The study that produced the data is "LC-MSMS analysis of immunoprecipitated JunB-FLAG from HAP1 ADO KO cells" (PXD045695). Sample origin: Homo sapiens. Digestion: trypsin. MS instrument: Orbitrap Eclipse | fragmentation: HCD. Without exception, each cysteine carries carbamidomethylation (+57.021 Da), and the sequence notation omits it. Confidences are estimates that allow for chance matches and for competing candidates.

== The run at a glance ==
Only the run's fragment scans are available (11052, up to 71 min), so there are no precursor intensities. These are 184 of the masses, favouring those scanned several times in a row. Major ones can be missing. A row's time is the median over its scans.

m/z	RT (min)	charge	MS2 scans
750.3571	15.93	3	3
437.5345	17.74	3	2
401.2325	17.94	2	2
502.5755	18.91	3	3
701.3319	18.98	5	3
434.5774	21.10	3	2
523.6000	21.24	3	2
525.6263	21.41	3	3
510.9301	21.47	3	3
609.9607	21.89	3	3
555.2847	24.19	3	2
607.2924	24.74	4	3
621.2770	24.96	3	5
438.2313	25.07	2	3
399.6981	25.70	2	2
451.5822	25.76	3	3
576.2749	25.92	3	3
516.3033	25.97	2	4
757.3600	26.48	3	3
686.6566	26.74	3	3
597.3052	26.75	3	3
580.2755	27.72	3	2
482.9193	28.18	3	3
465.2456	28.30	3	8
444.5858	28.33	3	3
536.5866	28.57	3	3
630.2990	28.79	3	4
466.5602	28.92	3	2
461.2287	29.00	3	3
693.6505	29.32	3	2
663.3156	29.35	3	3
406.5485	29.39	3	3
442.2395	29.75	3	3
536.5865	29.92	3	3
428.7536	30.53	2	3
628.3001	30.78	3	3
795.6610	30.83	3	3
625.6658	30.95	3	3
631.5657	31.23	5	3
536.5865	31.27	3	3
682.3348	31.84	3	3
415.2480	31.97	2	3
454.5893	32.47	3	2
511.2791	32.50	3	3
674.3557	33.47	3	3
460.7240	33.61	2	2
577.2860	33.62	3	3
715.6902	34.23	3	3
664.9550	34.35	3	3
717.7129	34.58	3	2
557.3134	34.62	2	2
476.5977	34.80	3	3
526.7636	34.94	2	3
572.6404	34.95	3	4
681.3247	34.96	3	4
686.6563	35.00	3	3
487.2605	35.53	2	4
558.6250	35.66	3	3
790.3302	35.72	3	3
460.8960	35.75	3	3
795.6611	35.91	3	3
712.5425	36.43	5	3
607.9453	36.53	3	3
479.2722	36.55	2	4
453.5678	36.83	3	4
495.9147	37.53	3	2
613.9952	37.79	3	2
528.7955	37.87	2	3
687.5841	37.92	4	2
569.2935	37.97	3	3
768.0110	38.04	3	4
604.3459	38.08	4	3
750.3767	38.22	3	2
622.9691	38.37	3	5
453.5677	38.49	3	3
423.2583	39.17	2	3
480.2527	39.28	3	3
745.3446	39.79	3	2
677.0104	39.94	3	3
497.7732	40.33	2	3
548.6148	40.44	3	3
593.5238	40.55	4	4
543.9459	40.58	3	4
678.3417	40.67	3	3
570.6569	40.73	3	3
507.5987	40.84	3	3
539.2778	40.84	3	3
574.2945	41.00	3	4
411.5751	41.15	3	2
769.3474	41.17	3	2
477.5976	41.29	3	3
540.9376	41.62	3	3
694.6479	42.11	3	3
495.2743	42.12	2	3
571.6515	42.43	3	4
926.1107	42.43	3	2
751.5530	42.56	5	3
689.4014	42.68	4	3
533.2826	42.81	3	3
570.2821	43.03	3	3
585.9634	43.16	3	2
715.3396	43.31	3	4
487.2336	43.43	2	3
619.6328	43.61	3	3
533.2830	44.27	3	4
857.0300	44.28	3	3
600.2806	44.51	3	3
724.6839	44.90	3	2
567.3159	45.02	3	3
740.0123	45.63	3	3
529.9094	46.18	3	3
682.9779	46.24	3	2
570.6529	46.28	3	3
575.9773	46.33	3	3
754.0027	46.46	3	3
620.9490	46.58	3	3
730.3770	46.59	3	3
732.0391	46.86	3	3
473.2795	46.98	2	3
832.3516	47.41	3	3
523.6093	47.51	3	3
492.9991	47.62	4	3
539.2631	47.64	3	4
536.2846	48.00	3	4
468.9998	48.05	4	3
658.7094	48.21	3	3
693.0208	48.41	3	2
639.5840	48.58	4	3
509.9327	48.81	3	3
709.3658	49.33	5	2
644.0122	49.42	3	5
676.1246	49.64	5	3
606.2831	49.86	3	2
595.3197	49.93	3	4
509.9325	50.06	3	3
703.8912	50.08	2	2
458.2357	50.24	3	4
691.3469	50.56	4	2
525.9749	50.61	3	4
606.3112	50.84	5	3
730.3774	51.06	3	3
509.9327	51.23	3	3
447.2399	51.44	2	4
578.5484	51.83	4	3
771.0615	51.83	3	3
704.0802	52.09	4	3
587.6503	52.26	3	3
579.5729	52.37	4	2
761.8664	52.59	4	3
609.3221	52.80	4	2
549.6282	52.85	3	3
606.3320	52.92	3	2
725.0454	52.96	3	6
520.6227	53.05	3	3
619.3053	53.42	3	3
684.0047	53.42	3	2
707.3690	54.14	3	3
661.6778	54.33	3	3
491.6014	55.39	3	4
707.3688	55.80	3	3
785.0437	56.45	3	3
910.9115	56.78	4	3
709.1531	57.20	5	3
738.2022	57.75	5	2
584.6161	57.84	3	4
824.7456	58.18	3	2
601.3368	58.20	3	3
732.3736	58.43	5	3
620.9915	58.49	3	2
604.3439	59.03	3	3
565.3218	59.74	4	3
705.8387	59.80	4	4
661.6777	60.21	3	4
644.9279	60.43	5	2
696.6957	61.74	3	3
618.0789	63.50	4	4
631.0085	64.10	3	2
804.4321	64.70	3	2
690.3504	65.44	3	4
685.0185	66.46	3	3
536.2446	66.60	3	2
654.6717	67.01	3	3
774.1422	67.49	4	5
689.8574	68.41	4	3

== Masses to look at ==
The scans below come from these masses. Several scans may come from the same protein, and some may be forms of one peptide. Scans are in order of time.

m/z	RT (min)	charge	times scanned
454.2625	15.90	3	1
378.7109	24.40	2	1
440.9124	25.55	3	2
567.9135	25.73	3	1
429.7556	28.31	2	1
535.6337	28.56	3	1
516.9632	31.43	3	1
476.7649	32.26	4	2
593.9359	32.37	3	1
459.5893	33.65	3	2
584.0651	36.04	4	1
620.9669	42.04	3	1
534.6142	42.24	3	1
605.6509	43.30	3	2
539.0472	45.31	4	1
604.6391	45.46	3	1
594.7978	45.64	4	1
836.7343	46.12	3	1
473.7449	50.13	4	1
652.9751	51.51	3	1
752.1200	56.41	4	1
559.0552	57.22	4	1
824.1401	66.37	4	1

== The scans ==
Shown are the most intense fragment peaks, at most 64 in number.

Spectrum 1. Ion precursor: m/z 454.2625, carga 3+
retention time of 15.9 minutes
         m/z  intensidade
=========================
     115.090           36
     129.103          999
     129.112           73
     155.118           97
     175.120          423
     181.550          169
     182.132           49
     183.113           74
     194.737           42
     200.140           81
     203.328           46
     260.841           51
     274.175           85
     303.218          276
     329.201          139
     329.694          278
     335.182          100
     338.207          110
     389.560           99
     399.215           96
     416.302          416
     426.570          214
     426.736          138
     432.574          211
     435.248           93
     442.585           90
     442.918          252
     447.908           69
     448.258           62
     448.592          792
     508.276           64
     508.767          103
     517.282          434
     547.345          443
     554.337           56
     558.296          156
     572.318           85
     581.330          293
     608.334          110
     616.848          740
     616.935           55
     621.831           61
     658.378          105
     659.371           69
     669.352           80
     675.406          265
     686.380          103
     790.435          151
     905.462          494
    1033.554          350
What it could be:
  KAITEQKQKMR 40%
  anything else 60%
Peaks accounted for: imm. R 129.112, y1 175.120, b2-H2O 182.132, b2-NH3 183.113, b2 200.140, prec-H2O(3+) 448.258, prec-NH3(3+) 448.592, y9-H2O(2+) 572.318, y9(2+) 581.330, y10-NH3(2+) 608.334, y10(2+) 616.848

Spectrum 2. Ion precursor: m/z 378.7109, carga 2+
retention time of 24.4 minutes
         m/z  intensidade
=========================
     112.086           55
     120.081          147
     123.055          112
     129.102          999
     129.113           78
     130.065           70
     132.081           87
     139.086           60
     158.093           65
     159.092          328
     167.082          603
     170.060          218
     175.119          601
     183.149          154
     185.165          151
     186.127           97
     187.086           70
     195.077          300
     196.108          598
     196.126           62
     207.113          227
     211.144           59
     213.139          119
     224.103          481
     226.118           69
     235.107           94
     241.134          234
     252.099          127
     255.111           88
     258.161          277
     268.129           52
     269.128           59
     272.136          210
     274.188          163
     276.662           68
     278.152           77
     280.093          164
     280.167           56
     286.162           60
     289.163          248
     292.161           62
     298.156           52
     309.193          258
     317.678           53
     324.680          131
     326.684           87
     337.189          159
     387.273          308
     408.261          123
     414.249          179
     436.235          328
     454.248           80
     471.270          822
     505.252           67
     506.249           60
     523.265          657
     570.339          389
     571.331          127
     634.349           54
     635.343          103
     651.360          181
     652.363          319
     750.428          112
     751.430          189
What it could be: unassigned

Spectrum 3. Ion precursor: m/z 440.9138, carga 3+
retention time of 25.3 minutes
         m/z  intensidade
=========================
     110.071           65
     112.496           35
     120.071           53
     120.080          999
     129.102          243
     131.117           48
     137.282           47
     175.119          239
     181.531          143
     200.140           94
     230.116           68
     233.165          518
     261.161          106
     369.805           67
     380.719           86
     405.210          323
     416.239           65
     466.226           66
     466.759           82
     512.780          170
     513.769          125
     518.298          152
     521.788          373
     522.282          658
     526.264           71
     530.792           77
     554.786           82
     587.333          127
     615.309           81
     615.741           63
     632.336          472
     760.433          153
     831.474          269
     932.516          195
What it could be:
  FLQTAKNITER 99%
Peaks accounted for: imm. F 120.080, y1 175.119, internal AK 200.140, internal QT 230.116, a2 233.165, b2 261.161, y6(2+) 380.719, y3 405.210, y7(2+) 416.239, y8(2+) 466.759, y4 518.298, y9-H2O(2+) 521.788, y9-NH3(2+) 522.282, y9(2+) 530.792, y10(2+) 587.333, y5-NH3 615.309, y5 632.336, y6 760.433, y7 831.474, y8 932.516

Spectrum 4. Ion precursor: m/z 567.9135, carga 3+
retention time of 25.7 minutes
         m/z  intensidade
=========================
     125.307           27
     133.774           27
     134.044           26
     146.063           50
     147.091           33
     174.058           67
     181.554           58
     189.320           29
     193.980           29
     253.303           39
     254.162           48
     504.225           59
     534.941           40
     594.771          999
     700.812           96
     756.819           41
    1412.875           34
What it could be:
  [Acetyl]-MQPDPRPSGAGACCR 60%
  anything else 40%
Peaks accounted for: a1 146.063, b1 174.058, internal PR 254.162, y11(2+) 594.771, y13(2+) 700.812

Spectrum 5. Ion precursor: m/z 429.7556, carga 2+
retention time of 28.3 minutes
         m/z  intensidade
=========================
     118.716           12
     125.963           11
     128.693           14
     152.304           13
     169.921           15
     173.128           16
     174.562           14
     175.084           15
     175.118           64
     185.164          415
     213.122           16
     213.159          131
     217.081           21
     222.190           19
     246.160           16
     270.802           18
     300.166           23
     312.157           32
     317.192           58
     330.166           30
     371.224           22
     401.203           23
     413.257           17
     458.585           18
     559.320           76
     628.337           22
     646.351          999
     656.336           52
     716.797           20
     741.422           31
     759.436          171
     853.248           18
What it could be:
  VLSELAAR 99%
Peaks accounted for: y1 175.118, a2 185.164, b2 213.159, internal SE 217.081, y2 246.160, y3-NH3 300.166, internal LSE-H2O 312.157, y3 317.192, internal LSE 330.166, internal SELA 401.203, y4-NH3 413.257, y5 559.320, y6-H2O 628.337, y6 646.351, y7-H2O 741.422, y7 759.436

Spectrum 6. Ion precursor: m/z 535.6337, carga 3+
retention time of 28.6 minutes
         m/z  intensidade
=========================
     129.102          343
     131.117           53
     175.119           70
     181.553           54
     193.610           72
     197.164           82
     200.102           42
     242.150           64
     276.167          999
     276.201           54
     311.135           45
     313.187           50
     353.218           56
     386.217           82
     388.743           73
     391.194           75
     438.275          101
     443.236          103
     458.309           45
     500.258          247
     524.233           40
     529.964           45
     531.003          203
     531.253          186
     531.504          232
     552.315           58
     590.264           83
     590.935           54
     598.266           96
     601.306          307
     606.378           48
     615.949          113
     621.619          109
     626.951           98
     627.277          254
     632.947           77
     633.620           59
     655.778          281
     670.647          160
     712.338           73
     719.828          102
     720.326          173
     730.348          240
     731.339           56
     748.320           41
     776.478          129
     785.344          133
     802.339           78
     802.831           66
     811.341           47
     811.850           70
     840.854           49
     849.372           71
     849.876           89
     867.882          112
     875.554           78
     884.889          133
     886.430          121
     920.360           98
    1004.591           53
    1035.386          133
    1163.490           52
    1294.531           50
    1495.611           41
What it could be:
  KLHNILGVETGGPGGR 99%
Peaks accounted for: y1 175.119, y4(2+) 193.610, y4 386.217, b7(2+) 388.743, b8(2+) 438.275, y5 443.236, y6 500.258, prec-NH3(3+) 529.964, y7 601.306, b5 606.378, y8-H2O 712.338, y8 730.348, b7 776.478, b8 875.554, y10 886.430, b9 1004.591

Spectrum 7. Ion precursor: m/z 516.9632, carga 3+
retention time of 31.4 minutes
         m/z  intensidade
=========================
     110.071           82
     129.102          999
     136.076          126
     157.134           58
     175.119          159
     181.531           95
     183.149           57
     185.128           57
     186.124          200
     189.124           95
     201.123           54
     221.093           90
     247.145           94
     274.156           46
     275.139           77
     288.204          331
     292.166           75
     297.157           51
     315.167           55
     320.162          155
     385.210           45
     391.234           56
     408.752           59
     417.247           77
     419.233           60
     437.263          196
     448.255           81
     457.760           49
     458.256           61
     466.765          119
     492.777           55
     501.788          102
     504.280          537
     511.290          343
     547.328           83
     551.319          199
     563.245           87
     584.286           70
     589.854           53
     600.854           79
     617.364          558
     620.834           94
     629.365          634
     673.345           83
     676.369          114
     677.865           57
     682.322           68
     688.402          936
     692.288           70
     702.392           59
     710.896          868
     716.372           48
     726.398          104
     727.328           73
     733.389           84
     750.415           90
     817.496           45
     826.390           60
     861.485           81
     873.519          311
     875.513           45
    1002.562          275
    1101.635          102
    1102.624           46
What it could be:
  KYGVVEGKALSELR 99%
Peaks accounted for: imm. Y 136.076, internal AL-CO 157.134, y1 175.119, internal AL 185.128, internal GK 186.124, internal LS 201.123, internal YG 221.093, b2-H2O 274.156, b2-NH3 275.139, y2 288.204, b2 292.166, internal EGK-H2O 297.157, internal EGK 315.167, internal YGV 320.162, internal GVVE 385.210, y7(2+) 408.752, y3 417.247, internal YGVV 419.233, y8(2+) 437.263, b4 448.255, b9-H2O(2+) 457.760, b9-NH3(2+) 458.256, b9(2+) 466.765, y9-H2O(2+) 492.777, y9(2+) 501.788, y4 504.280, prec-NH3(3+) 511.290, b5 547.328, y10(2+) 551.319, y11(2+) 600.854, y5 617.364, y12(2+) 629.365, b6 676.369, y6 688.402, y13(2+) 710.896, b7 733.389, b8 861.485, y8 873.519, y9 1002.562, y10 1101.635

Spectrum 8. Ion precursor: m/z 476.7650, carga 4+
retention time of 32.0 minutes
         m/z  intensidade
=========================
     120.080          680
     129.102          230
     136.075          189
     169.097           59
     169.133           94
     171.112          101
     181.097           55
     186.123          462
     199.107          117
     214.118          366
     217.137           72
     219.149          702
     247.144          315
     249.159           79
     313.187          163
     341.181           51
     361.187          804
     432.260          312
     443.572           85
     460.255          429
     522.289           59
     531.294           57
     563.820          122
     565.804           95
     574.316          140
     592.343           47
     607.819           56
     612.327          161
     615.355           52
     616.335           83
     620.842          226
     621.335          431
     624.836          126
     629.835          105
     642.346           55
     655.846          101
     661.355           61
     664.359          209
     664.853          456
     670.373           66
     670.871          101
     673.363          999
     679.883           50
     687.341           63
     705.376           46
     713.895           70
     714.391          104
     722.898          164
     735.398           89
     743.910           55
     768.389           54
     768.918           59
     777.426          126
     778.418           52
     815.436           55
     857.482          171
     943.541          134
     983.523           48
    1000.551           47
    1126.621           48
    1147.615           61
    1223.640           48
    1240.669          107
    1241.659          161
What it could be:
  FVNVVPTFGKKKGPNANS 99%
Peaks accounted for: imm. F 120.080, internal PT-CO 171.112, internal PT-H2O 181.097, internal GK 186.123, internal PT 199.107, internal VN 214.118, a2 219.149, b2 247.144, internal VNV 313.187, b3 361.187, a4 432.260, b4 460.255, internal PTFGK 531.294, y11-NH3(2+) 565.804, y11(2+) 574.316, y12(2+) 624.836, y13-H2O(2+) 664.359, y13-NH3(2+) 664.853, y13(2+) 673.363, y7 687.341, y14-H2O(2+) 713.895, y14-NH3(2+) 714.391, y14(2+) 722.898, y8 815.436, y10-NH3 983.523, y10 1000.551, y11 1147.615

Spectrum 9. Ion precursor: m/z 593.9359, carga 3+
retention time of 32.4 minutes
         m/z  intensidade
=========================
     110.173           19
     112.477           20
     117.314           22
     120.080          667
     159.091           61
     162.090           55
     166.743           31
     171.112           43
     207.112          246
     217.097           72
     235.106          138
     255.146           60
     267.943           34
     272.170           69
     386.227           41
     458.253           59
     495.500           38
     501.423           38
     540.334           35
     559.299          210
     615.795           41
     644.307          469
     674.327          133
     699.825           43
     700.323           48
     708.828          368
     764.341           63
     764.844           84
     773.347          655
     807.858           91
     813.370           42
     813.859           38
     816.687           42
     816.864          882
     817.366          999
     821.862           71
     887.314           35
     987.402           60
What it could be:
  FSEEGPRSTDDTWPR 99%
Peaks accounted for: imm. F 120.080, imm. W 159.091, a2 207.112, b2-H2O 217.097, b2 235.106, y2-NH3 255.146, y2 272.170, y3 458.253, y4 559.299, y10(2+) 615.795, y11(2+) 644.307, y5 674.327, y12-H2O(2+) 699.825, y12-NH3(2+) 700.323, y12(2+) 708.828, y13-H2O(2+) 764.341, y13-NH3(2+) 764.844, y13(2+) 773.347, y14-H2O(2+) 807.858, y14(2+) 816.864, y14(2+) 13C 817.366

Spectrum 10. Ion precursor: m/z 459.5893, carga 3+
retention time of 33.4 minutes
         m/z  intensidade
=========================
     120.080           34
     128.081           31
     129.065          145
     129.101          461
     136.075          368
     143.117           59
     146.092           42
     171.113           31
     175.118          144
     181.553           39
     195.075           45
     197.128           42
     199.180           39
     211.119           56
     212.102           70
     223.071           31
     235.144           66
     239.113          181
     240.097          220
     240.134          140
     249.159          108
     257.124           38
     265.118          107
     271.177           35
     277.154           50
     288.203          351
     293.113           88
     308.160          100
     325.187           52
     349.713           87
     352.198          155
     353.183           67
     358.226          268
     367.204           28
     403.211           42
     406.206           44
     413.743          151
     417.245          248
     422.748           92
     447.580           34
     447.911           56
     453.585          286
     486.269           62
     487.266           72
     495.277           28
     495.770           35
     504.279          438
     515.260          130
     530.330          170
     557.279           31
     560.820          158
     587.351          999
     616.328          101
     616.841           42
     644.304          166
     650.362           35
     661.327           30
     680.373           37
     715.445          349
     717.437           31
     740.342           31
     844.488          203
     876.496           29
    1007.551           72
What it could be:
  QQIYEKGLELR 99%
Peaks accounted for: imm. Y 136.075, internal GL-CO 143.117, internal GL 171.113, y1 175.118, b2-H2O 239.113, b2-NH3 240.097, internal IY-CO 249.159, b2 257.124, internal YE-CO 265.118, y2-NH3 271.177, internal IY 277.154, y2 288.203, internal YE 293.113, y6-NH3(2+) 349.713, b3-H2O 352.198, b3-NH3 353.183, y6(2+) 358.226, y7-H2O(2+) 413.743, y3 417.245, y7(2+) 422.748, prec-H2O(3+) 453.585, y8-H2O(2+) 495.277, y8-NH3(2+) 495.770, y8(2+) 504.279, b4-H2O 515.260, y4 530.330, y9(2+) 560.820, y5 587.351, b5-H2O 644.304, y6 715.445, y7 844.488, y8 1007.551

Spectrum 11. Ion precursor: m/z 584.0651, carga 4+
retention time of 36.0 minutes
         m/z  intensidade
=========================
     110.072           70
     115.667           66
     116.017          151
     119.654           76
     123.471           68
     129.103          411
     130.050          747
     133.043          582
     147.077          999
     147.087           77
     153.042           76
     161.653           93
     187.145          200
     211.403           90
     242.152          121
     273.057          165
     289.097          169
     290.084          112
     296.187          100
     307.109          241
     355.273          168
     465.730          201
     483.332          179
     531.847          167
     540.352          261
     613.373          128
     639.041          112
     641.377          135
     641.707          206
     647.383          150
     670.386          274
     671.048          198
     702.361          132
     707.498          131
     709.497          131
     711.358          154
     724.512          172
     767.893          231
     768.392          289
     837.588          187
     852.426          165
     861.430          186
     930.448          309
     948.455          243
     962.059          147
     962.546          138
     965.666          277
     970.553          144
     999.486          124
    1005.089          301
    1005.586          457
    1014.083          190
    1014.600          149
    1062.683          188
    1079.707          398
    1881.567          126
What it could be:
  KLLKLQLQNPPAIHGSGSGSCQ 90%
Peaks accounted for: imm. H 110.072, y1-NH3 130.050, imm. C(cam) 133.043, y1 147.077, internal LQ 242.152, y2-H2O 289.097, y2-NH3 290.084, y2 307.109, b3 355.273, b8(2+) 483.332, b9-NH3(2+) 531.847, b9(2+) 540.352, b19(3+) 647.383, b6-NH3 707.498, b6 724.512, b7 837.588, b19-NH3(2+) 962.059, b8 965.666, b19(2+) 970.553, b20-H2O(2+) 1005.089, b20-NH3(2+) 1005.586, b20(2+) 1014.083, b9-NH3 1062.683, b9 1079.707

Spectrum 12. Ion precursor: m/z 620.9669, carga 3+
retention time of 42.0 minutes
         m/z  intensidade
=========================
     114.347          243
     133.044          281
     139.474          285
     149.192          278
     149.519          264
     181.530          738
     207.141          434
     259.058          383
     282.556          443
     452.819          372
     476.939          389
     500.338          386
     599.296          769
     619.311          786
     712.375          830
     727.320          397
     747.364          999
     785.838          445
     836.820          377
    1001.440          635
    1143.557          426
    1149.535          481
What it could be:
  AGRDQAICELQEEVSR 90%
Peaks accounted for: imm. C(cam) 133.044, b6 599.296, y5 619.311, b7 712.375, y6 747.364, b9 1001.440, y9 1149.535

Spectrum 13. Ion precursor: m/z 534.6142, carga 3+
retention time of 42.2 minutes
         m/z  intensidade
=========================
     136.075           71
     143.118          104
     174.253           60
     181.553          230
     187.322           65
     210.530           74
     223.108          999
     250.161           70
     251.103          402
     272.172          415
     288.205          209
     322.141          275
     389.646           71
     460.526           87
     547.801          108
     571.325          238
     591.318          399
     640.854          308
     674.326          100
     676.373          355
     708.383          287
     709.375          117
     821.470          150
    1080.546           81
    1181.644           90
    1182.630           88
What it could be:
  SYAVSSSVLHGIEPR 99%
Peaks accounted for: imm. Y 136.075, a2 223.108, b2 251.103, y2 272.172, b3 322.141, y10(2+) 547.801, y5 571.325, y11(2+) 591.318, y12(2+) 640.854, y13(2+) 676.373, y6 708.383, y7 821.470, y11 1181.644

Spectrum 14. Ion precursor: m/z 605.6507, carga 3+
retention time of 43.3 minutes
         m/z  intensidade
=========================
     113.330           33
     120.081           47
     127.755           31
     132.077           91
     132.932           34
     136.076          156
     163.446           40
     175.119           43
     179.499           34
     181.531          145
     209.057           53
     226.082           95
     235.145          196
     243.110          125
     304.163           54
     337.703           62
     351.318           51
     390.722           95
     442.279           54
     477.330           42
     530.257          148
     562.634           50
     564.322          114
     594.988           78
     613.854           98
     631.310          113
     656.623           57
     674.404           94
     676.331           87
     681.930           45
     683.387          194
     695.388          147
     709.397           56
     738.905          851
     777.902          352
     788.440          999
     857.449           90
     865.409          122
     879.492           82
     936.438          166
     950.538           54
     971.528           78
What it could be:
  LRQGDLPVASFTPEER 99%
Peaks accounted for: imm. F 120.081, y1 175.119, y2 304.163, b7(2+) 390.722, y4 530.257, y5 631.310, b6 683.387, y7 865.409, b8 879.492, y8 936.438, b9 950.538

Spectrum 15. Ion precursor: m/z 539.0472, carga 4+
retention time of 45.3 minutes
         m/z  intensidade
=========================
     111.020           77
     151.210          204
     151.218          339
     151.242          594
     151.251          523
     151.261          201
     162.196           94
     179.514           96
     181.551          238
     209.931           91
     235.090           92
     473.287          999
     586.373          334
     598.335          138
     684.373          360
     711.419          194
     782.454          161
What it could be:
  RLQEALAAKEAADAELGQLR 90%
Peaks accounted for: y4 473.287, y5 586.373, b5 598.335, b13(2+) 684.373, b6 711.419, b7 782.454

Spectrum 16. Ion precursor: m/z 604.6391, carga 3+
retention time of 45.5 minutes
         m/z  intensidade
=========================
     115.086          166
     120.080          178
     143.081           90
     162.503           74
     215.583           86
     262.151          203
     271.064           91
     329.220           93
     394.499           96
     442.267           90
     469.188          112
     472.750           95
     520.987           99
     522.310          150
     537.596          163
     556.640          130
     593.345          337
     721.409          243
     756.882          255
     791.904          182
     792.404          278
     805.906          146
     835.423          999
What it could be:
  AASATREQEFQAFLSR 90%
Peaks accounted for: a2 115.086, imm. F 120.080, b2 143.081, y2 262.151, y4 522.310, y5 593.345, y6 721.409, y13(2+) 791.904, y13(2+) 13C 792.404, y14(2+) 835.423

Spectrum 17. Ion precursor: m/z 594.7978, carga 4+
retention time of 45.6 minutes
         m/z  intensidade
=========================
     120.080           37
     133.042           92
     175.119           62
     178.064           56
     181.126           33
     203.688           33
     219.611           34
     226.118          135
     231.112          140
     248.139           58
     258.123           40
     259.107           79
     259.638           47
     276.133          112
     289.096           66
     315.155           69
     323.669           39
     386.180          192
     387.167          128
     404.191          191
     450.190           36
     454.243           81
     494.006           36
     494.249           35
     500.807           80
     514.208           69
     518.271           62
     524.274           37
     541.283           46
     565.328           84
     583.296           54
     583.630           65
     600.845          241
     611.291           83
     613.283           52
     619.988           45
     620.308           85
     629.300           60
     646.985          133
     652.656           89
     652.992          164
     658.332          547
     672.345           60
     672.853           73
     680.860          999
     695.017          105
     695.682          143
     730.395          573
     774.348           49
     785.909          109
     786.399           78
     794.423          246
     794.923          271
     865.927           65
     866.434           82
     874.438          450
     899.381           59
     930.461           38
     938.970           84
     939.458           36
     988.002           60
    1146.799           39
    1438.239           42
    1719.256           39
What it could be:
  QFQPQCQVCAEWKREILR 99%
Peaks accounted for: imm. F 120.080, imm. C(cam) 133.042, y1 175.119, internal QP 226.118, a2 248.139, b2-H2O 258.123, b2-NH3 259.107, b2 276.133, internal QC 289.096, b3-H2O 386.180, b3-NH3 387.167, b3 404.191, y10(3+) 454.243, y7(2+) 500.807, internal QPQC 514.208, y8(2+) 565.328, y13(3+) 583.296, y13(3+) 13C 583.630, y9(2+) 600.845, b5-H2O 611.291, b5 629.300, y15(3+) 658.332, y10-NH3(2+) 672.345, y10-NH3(2+) 13C 672.853, y10(2+) 680.860, y11(2+) 730.395, y12-NH3(2+) 785.909, y12(2+) 794.423, y12(2+) 13C 794.923, y13-NH3(2+) 865.927, y13-NH3(2+) 13C 866.434, y13(2+) 874.438, b7-H2O 899.381

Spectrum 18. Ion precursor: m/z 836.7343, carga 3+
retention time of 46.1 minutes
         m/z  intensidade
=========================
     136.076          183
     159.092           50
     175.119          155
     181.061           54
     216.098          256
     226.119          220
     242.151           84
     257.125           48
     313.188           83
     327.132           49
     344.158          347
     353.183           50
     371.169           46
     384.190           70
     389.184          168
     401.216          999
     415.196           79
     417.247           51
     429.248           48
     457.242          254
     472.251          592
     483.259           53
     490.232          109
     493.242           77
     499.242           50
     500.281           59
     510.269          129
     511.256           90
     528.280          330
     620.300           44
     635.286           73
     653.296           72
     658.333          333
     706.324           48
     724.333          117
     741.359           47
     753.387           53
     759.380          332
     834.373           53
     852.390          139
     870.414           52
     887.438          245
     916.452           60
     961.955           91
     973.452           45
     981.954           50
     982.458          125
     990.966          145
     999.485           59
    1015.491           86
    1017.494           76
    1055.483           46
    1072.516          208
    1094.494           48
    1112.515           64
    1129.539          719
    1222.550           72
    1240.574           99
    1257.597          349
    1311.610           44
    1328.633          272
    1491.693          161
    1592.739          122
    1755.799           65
What it could be: unassigned

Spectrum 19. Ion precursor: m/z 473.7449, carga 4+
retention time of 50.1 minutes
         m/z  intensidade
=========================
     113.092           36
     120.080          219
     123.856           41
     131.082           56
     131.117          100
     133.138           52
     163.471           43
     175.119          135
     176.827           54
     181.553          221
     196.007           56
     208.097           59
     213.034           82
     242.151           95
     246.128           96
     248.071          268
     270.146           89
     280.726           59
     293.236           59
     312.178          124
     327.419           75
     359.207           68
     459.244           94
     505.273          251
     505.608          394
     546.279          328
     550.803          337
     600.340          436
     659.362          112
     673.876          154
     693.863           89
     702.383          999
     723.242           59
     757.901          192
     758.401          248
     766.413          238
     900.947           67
What it could be:
  SCLQGFVGREVLSFHR 99%
Peaks accounted for: imm. F 120.080, y1 175.119, internal LQ 242.151, b2 248.071, y2 312.178, y3 459.244, y4 546.279, y9(2+) 550.803, y10(2+) 600.340, y5 659.362, y11(2+) 673.876, y12-NH3(2+) 693.863, y12(2+) 702.383, y13-NH3(2+) 757.901, y13-NH3(2+) 13C 758.401, y13(2+) 766.413

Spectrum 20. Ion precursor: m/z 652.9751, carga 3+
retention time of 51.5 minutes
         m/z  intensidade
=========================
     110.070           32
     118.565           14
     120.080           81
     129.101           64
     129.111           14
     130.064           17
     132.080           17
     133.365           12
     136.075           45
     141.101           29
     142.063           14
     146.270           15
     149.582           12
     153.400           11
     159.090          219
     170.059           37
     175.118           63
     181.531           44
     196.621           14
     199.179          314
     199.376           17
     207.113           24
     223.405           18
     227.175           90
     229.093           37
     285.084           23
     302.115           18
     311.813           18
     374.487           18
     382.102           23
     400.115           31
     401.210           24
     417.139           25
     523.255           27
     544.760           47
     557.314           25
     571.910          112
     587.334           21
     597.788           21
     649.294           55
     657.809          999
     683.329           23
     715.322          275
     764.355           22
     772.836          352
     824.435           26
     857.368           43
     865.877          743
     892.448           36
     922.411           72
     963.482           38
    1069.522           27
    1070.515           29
What it could be:
  LLWDDPECEIERPER 99%
Peaks accounted for: imm. W 159.090, y1 175.118, a2 199.179, b2 227.175, internal WD 302.115, y3 401.210, internal WDD 417.139, y8(2+) 544.760, y4 557.314, y10-NH3(2+) 649.294, y10(2+) 657.809, y11(2+) 715.322, y12(2+) 772.836, y13-NH3(2+) 857.368, y13(2+) 865.877, y14(2+) 922.411, y8-H2O 1070.515

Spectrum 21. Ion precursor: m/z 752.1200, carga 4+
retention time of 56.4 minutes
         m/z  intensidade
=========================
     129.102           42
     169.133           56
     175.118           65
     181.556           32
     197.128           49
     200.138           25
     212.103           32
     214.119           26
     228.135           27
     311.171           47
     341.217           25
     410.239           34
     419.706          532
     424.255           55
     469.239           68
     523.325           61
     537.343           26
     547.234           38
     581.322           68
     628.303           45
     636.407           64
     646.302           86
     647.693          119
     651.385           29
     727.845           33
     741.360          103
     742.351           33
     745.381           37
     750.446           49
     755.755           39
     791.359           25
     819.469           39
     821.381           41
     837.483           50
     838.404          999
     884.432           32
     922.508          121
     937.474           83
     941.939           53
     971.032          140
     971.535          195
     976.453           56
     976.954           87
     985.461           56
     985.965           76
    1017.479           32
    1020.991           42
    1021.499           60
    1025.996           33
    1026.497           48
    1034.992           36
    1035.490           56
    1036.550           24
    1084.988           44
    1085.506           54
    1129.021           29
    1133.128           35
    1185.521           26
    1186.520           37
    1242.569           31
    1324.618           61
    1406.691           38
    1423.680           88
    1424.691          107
What it could be:
  VPVNLLNSPDCDVKTDDSVVPCFMKR 98%
Peaks accounted for: a2 169.133, y1 175.118, b2 197.128, internal NL-CO 200.138, internal VN 214.119, internal NL 228.135, internal PVN 311.171, internal NLL 341.217, b4 410.239, y6(2+) 419.706, internal PVNL 424.255, y7(2+) 469.239, b5 523.325, y4 581.322, b6 636.407, internal PVNLLN 651.385, y12(2+) 727.845, y5 741.360, b7 750.446, b8-H2O 819.469, y6-NH3 821.381, b8 837.483, y6 838.404, b16(2+) 884.432, y7 937.474, b17(2+) 941.939, b18-H2O(2+) 976.453, b18-NH3(2+) 976.954, b18(2+) 985.461, b18(2+) 13C 985.965, b19-H2O(2+) 1025.996, b19-H2O(2+) 13C 1026.497, b19(2+) 1034.992, b19(2+) 13C 1035.490, y8 1036.550, y18(2+) 1084.988, y20(2+) 1185.521, b12 1324.618, b13 1423.680, b13 13C 1424.691

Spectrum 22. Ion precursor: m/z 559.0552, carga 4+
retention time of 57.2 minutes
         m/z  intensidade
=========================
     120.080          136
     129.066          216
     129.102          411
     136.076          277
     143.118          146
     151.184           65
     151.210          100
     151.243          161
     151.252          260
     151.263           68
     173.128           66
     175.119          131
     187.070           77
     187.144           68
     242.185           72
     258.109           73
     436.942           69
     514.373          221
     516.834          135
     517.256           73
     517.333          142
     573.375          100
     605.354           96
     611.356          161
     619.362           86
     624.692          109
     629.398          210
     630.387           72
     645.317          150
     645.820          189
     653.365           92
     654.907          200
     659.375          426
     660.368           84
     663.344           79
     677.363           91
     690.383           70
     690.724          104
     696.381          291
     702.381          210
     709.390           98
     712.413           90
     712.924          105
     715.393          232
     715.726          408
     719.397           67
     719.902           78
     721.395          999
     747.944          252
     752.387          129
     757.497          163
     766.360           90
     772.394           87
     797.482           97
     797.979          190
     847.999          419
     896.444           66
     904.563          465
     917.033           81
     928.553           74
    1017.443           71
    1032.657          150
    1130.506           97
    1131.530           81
What it could be:
  AGESGHTVADYLKFKDLILR 99%
Peaks accounted for: imm. F 120.080, b2 129.066, imm. Y 136.076, y1 175.119, internal GE 187.070, internal LK 242.185, b3 258.109, y10(3+) 436.942, y4 514.373, y8(2+) 516.834, y8(2+) 13C 517.333, y9(2+) 573.375, y15(3+) 611.356, y5 629.398, y10(2+) 654.907, y17(3+) 659.375, y18(3+) 702.381, y11(2+) 712.413, y19(3+) 721.395, y12(2+) 747.944, y6 757.497, y13(2+) 797.482, y14(2+) 847.999, y7 904.563, y8 1032.657

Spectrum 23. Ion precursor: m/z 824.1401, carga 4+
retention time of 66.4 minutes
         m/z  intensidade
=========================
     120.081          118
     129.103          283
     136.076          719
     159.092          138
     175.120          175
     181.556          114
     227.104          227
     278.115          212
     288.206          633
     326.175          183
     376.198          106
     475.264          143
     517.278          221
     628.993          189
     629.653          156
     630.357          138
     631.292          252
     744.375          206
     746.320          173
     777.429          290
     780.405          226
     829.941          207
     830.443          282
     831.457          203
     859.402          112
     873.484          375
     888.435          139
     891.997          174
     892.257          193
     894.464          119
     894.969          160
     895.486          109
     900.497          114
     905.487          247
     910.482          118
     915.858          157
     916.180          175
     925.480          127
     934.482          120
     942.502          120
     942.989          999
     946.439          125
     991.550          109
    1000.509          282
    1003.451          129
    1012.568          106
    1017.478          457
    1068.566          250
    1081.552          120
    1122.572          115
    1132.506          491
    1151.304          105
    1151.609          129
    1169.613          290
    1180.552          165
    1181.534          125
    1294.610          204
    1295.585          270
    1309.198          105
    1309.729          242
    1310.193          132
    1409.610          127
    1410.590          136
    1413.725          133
What it could be:
  DPRFDDLSGEYNPEVFDKTYQFLNDIR 99%
Peaks accounted for: imm. F 120.081, imm. Y 136.076, y1 175.120, internal PE 227.104, internal YN 278.115, y2 288.206, internal PEV 326.175, y4 517.278, y15(3+) 628.993, y5 630.357, b5 631.292, internal PRFDDL 744.375, b6 746.320, y6 777.429, y12(2+) 780.405, y13(2+) 829.941, y13(2+) 13C 830.443, b7 859.402, y22(3+) 888.435, y14(2+) 894.464, y14(2+) 13C 894.969, y7 905.487, y15-NH3(2+) 934.482, y15(2+) 942.989, b8 946.439, b9 1003.451, y8 1068.566, y17(2+) 1081.552, b10 1132.506, y9-H2O 1151.609, y9 1169.613, b11 1295.585, b12 1409.610

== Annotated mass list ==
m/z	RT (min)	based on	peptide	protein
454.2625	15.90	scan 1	KAITEQKQKMR (only a guess)	GOLGA3, if the peptide is right
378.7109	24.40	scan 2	no label	-
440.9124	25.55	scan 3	FLQTAKNITER	MID1
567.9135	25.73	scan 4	[Acetyl]-MQPDPRPSGAGACCR (uncertain)	KEAP1, if the peptide is right
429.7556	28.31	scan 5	VLSELAAR	CXorf38
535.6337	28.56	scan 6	KLHNILGVETGGPGGR	DYRK1A
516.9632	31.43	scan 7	KYGVVEGKALSELR	TIGAR
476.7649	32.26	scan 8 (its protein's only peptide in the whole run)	FVNVVPTFGKKKGPNANS	FAU (rests on one peptide)
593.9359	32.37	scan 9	FSEEGPRSTDDTWPR	RAB11FIP5
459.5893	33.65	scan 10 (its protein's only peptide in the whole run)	QQIYEKGLELR	PITRM1 (rests on one peptide)
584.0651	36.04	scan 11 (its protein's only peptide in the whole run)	KLLKLQLQNPPAIHGSGSGSCQ	DSN1 (rests on one peptide)
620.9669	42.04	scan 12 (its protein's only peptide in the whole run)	AGRDQAICELQEEVSR	AKNA (rests on one peptide)
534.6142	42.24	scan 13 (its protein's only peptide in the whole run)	SYAVSSSVLHGIEPR	PPP6R2 (rests on one peptide)
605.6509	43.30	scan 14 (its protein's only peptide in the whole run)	LRQGDLPVASFTPEER	EPM2AIP1 (rests on one peptide)
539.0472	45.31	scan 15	RLQEALAAKEAADAELGQLR	GOLGA3
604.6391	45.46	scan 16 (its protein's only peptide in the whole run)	AASATREQEFQAFLSR	B4GALNT1 (rests on one peptide)
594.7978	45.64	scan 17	QFQPQCQVCAEWKREILR	CXorf38
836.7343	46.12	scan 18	no label	-
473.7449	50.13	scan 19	SCLQGFVGREVLSFHR	CXorf38
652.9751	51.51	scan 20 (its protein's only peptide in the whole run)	LLWDDPECEIERPER	HDAC10 (rests on one peptide)
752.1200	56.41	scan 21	VPVNLLNSPDCDVKTDDSVVPCFMKR	TTK
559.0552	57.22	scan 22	AGESGHTVADYLKFKDLILR	DYRK1A
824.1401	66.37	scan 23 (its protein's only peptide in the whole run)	DPRFDDLSGEYNPEVFDKTYQFLNDIR	RRP36 (rests on one peptide)

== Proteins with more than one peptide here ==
- Scans 5, 17 and 19: 3 peptides of Uncharacterized protein CXorf38 (CXorf38, Q8TB03). These scans cover residues 2-9, 30-45 and 72-89 of its 319 residues.
- Scans 6 and 22: 2 peptides of Dual specificity tyrosine-phosphorylation-regulated kinase 1A (DYRK1A, Q13627). These scans cover residues 422-437 and 439-458 of its 763 residues.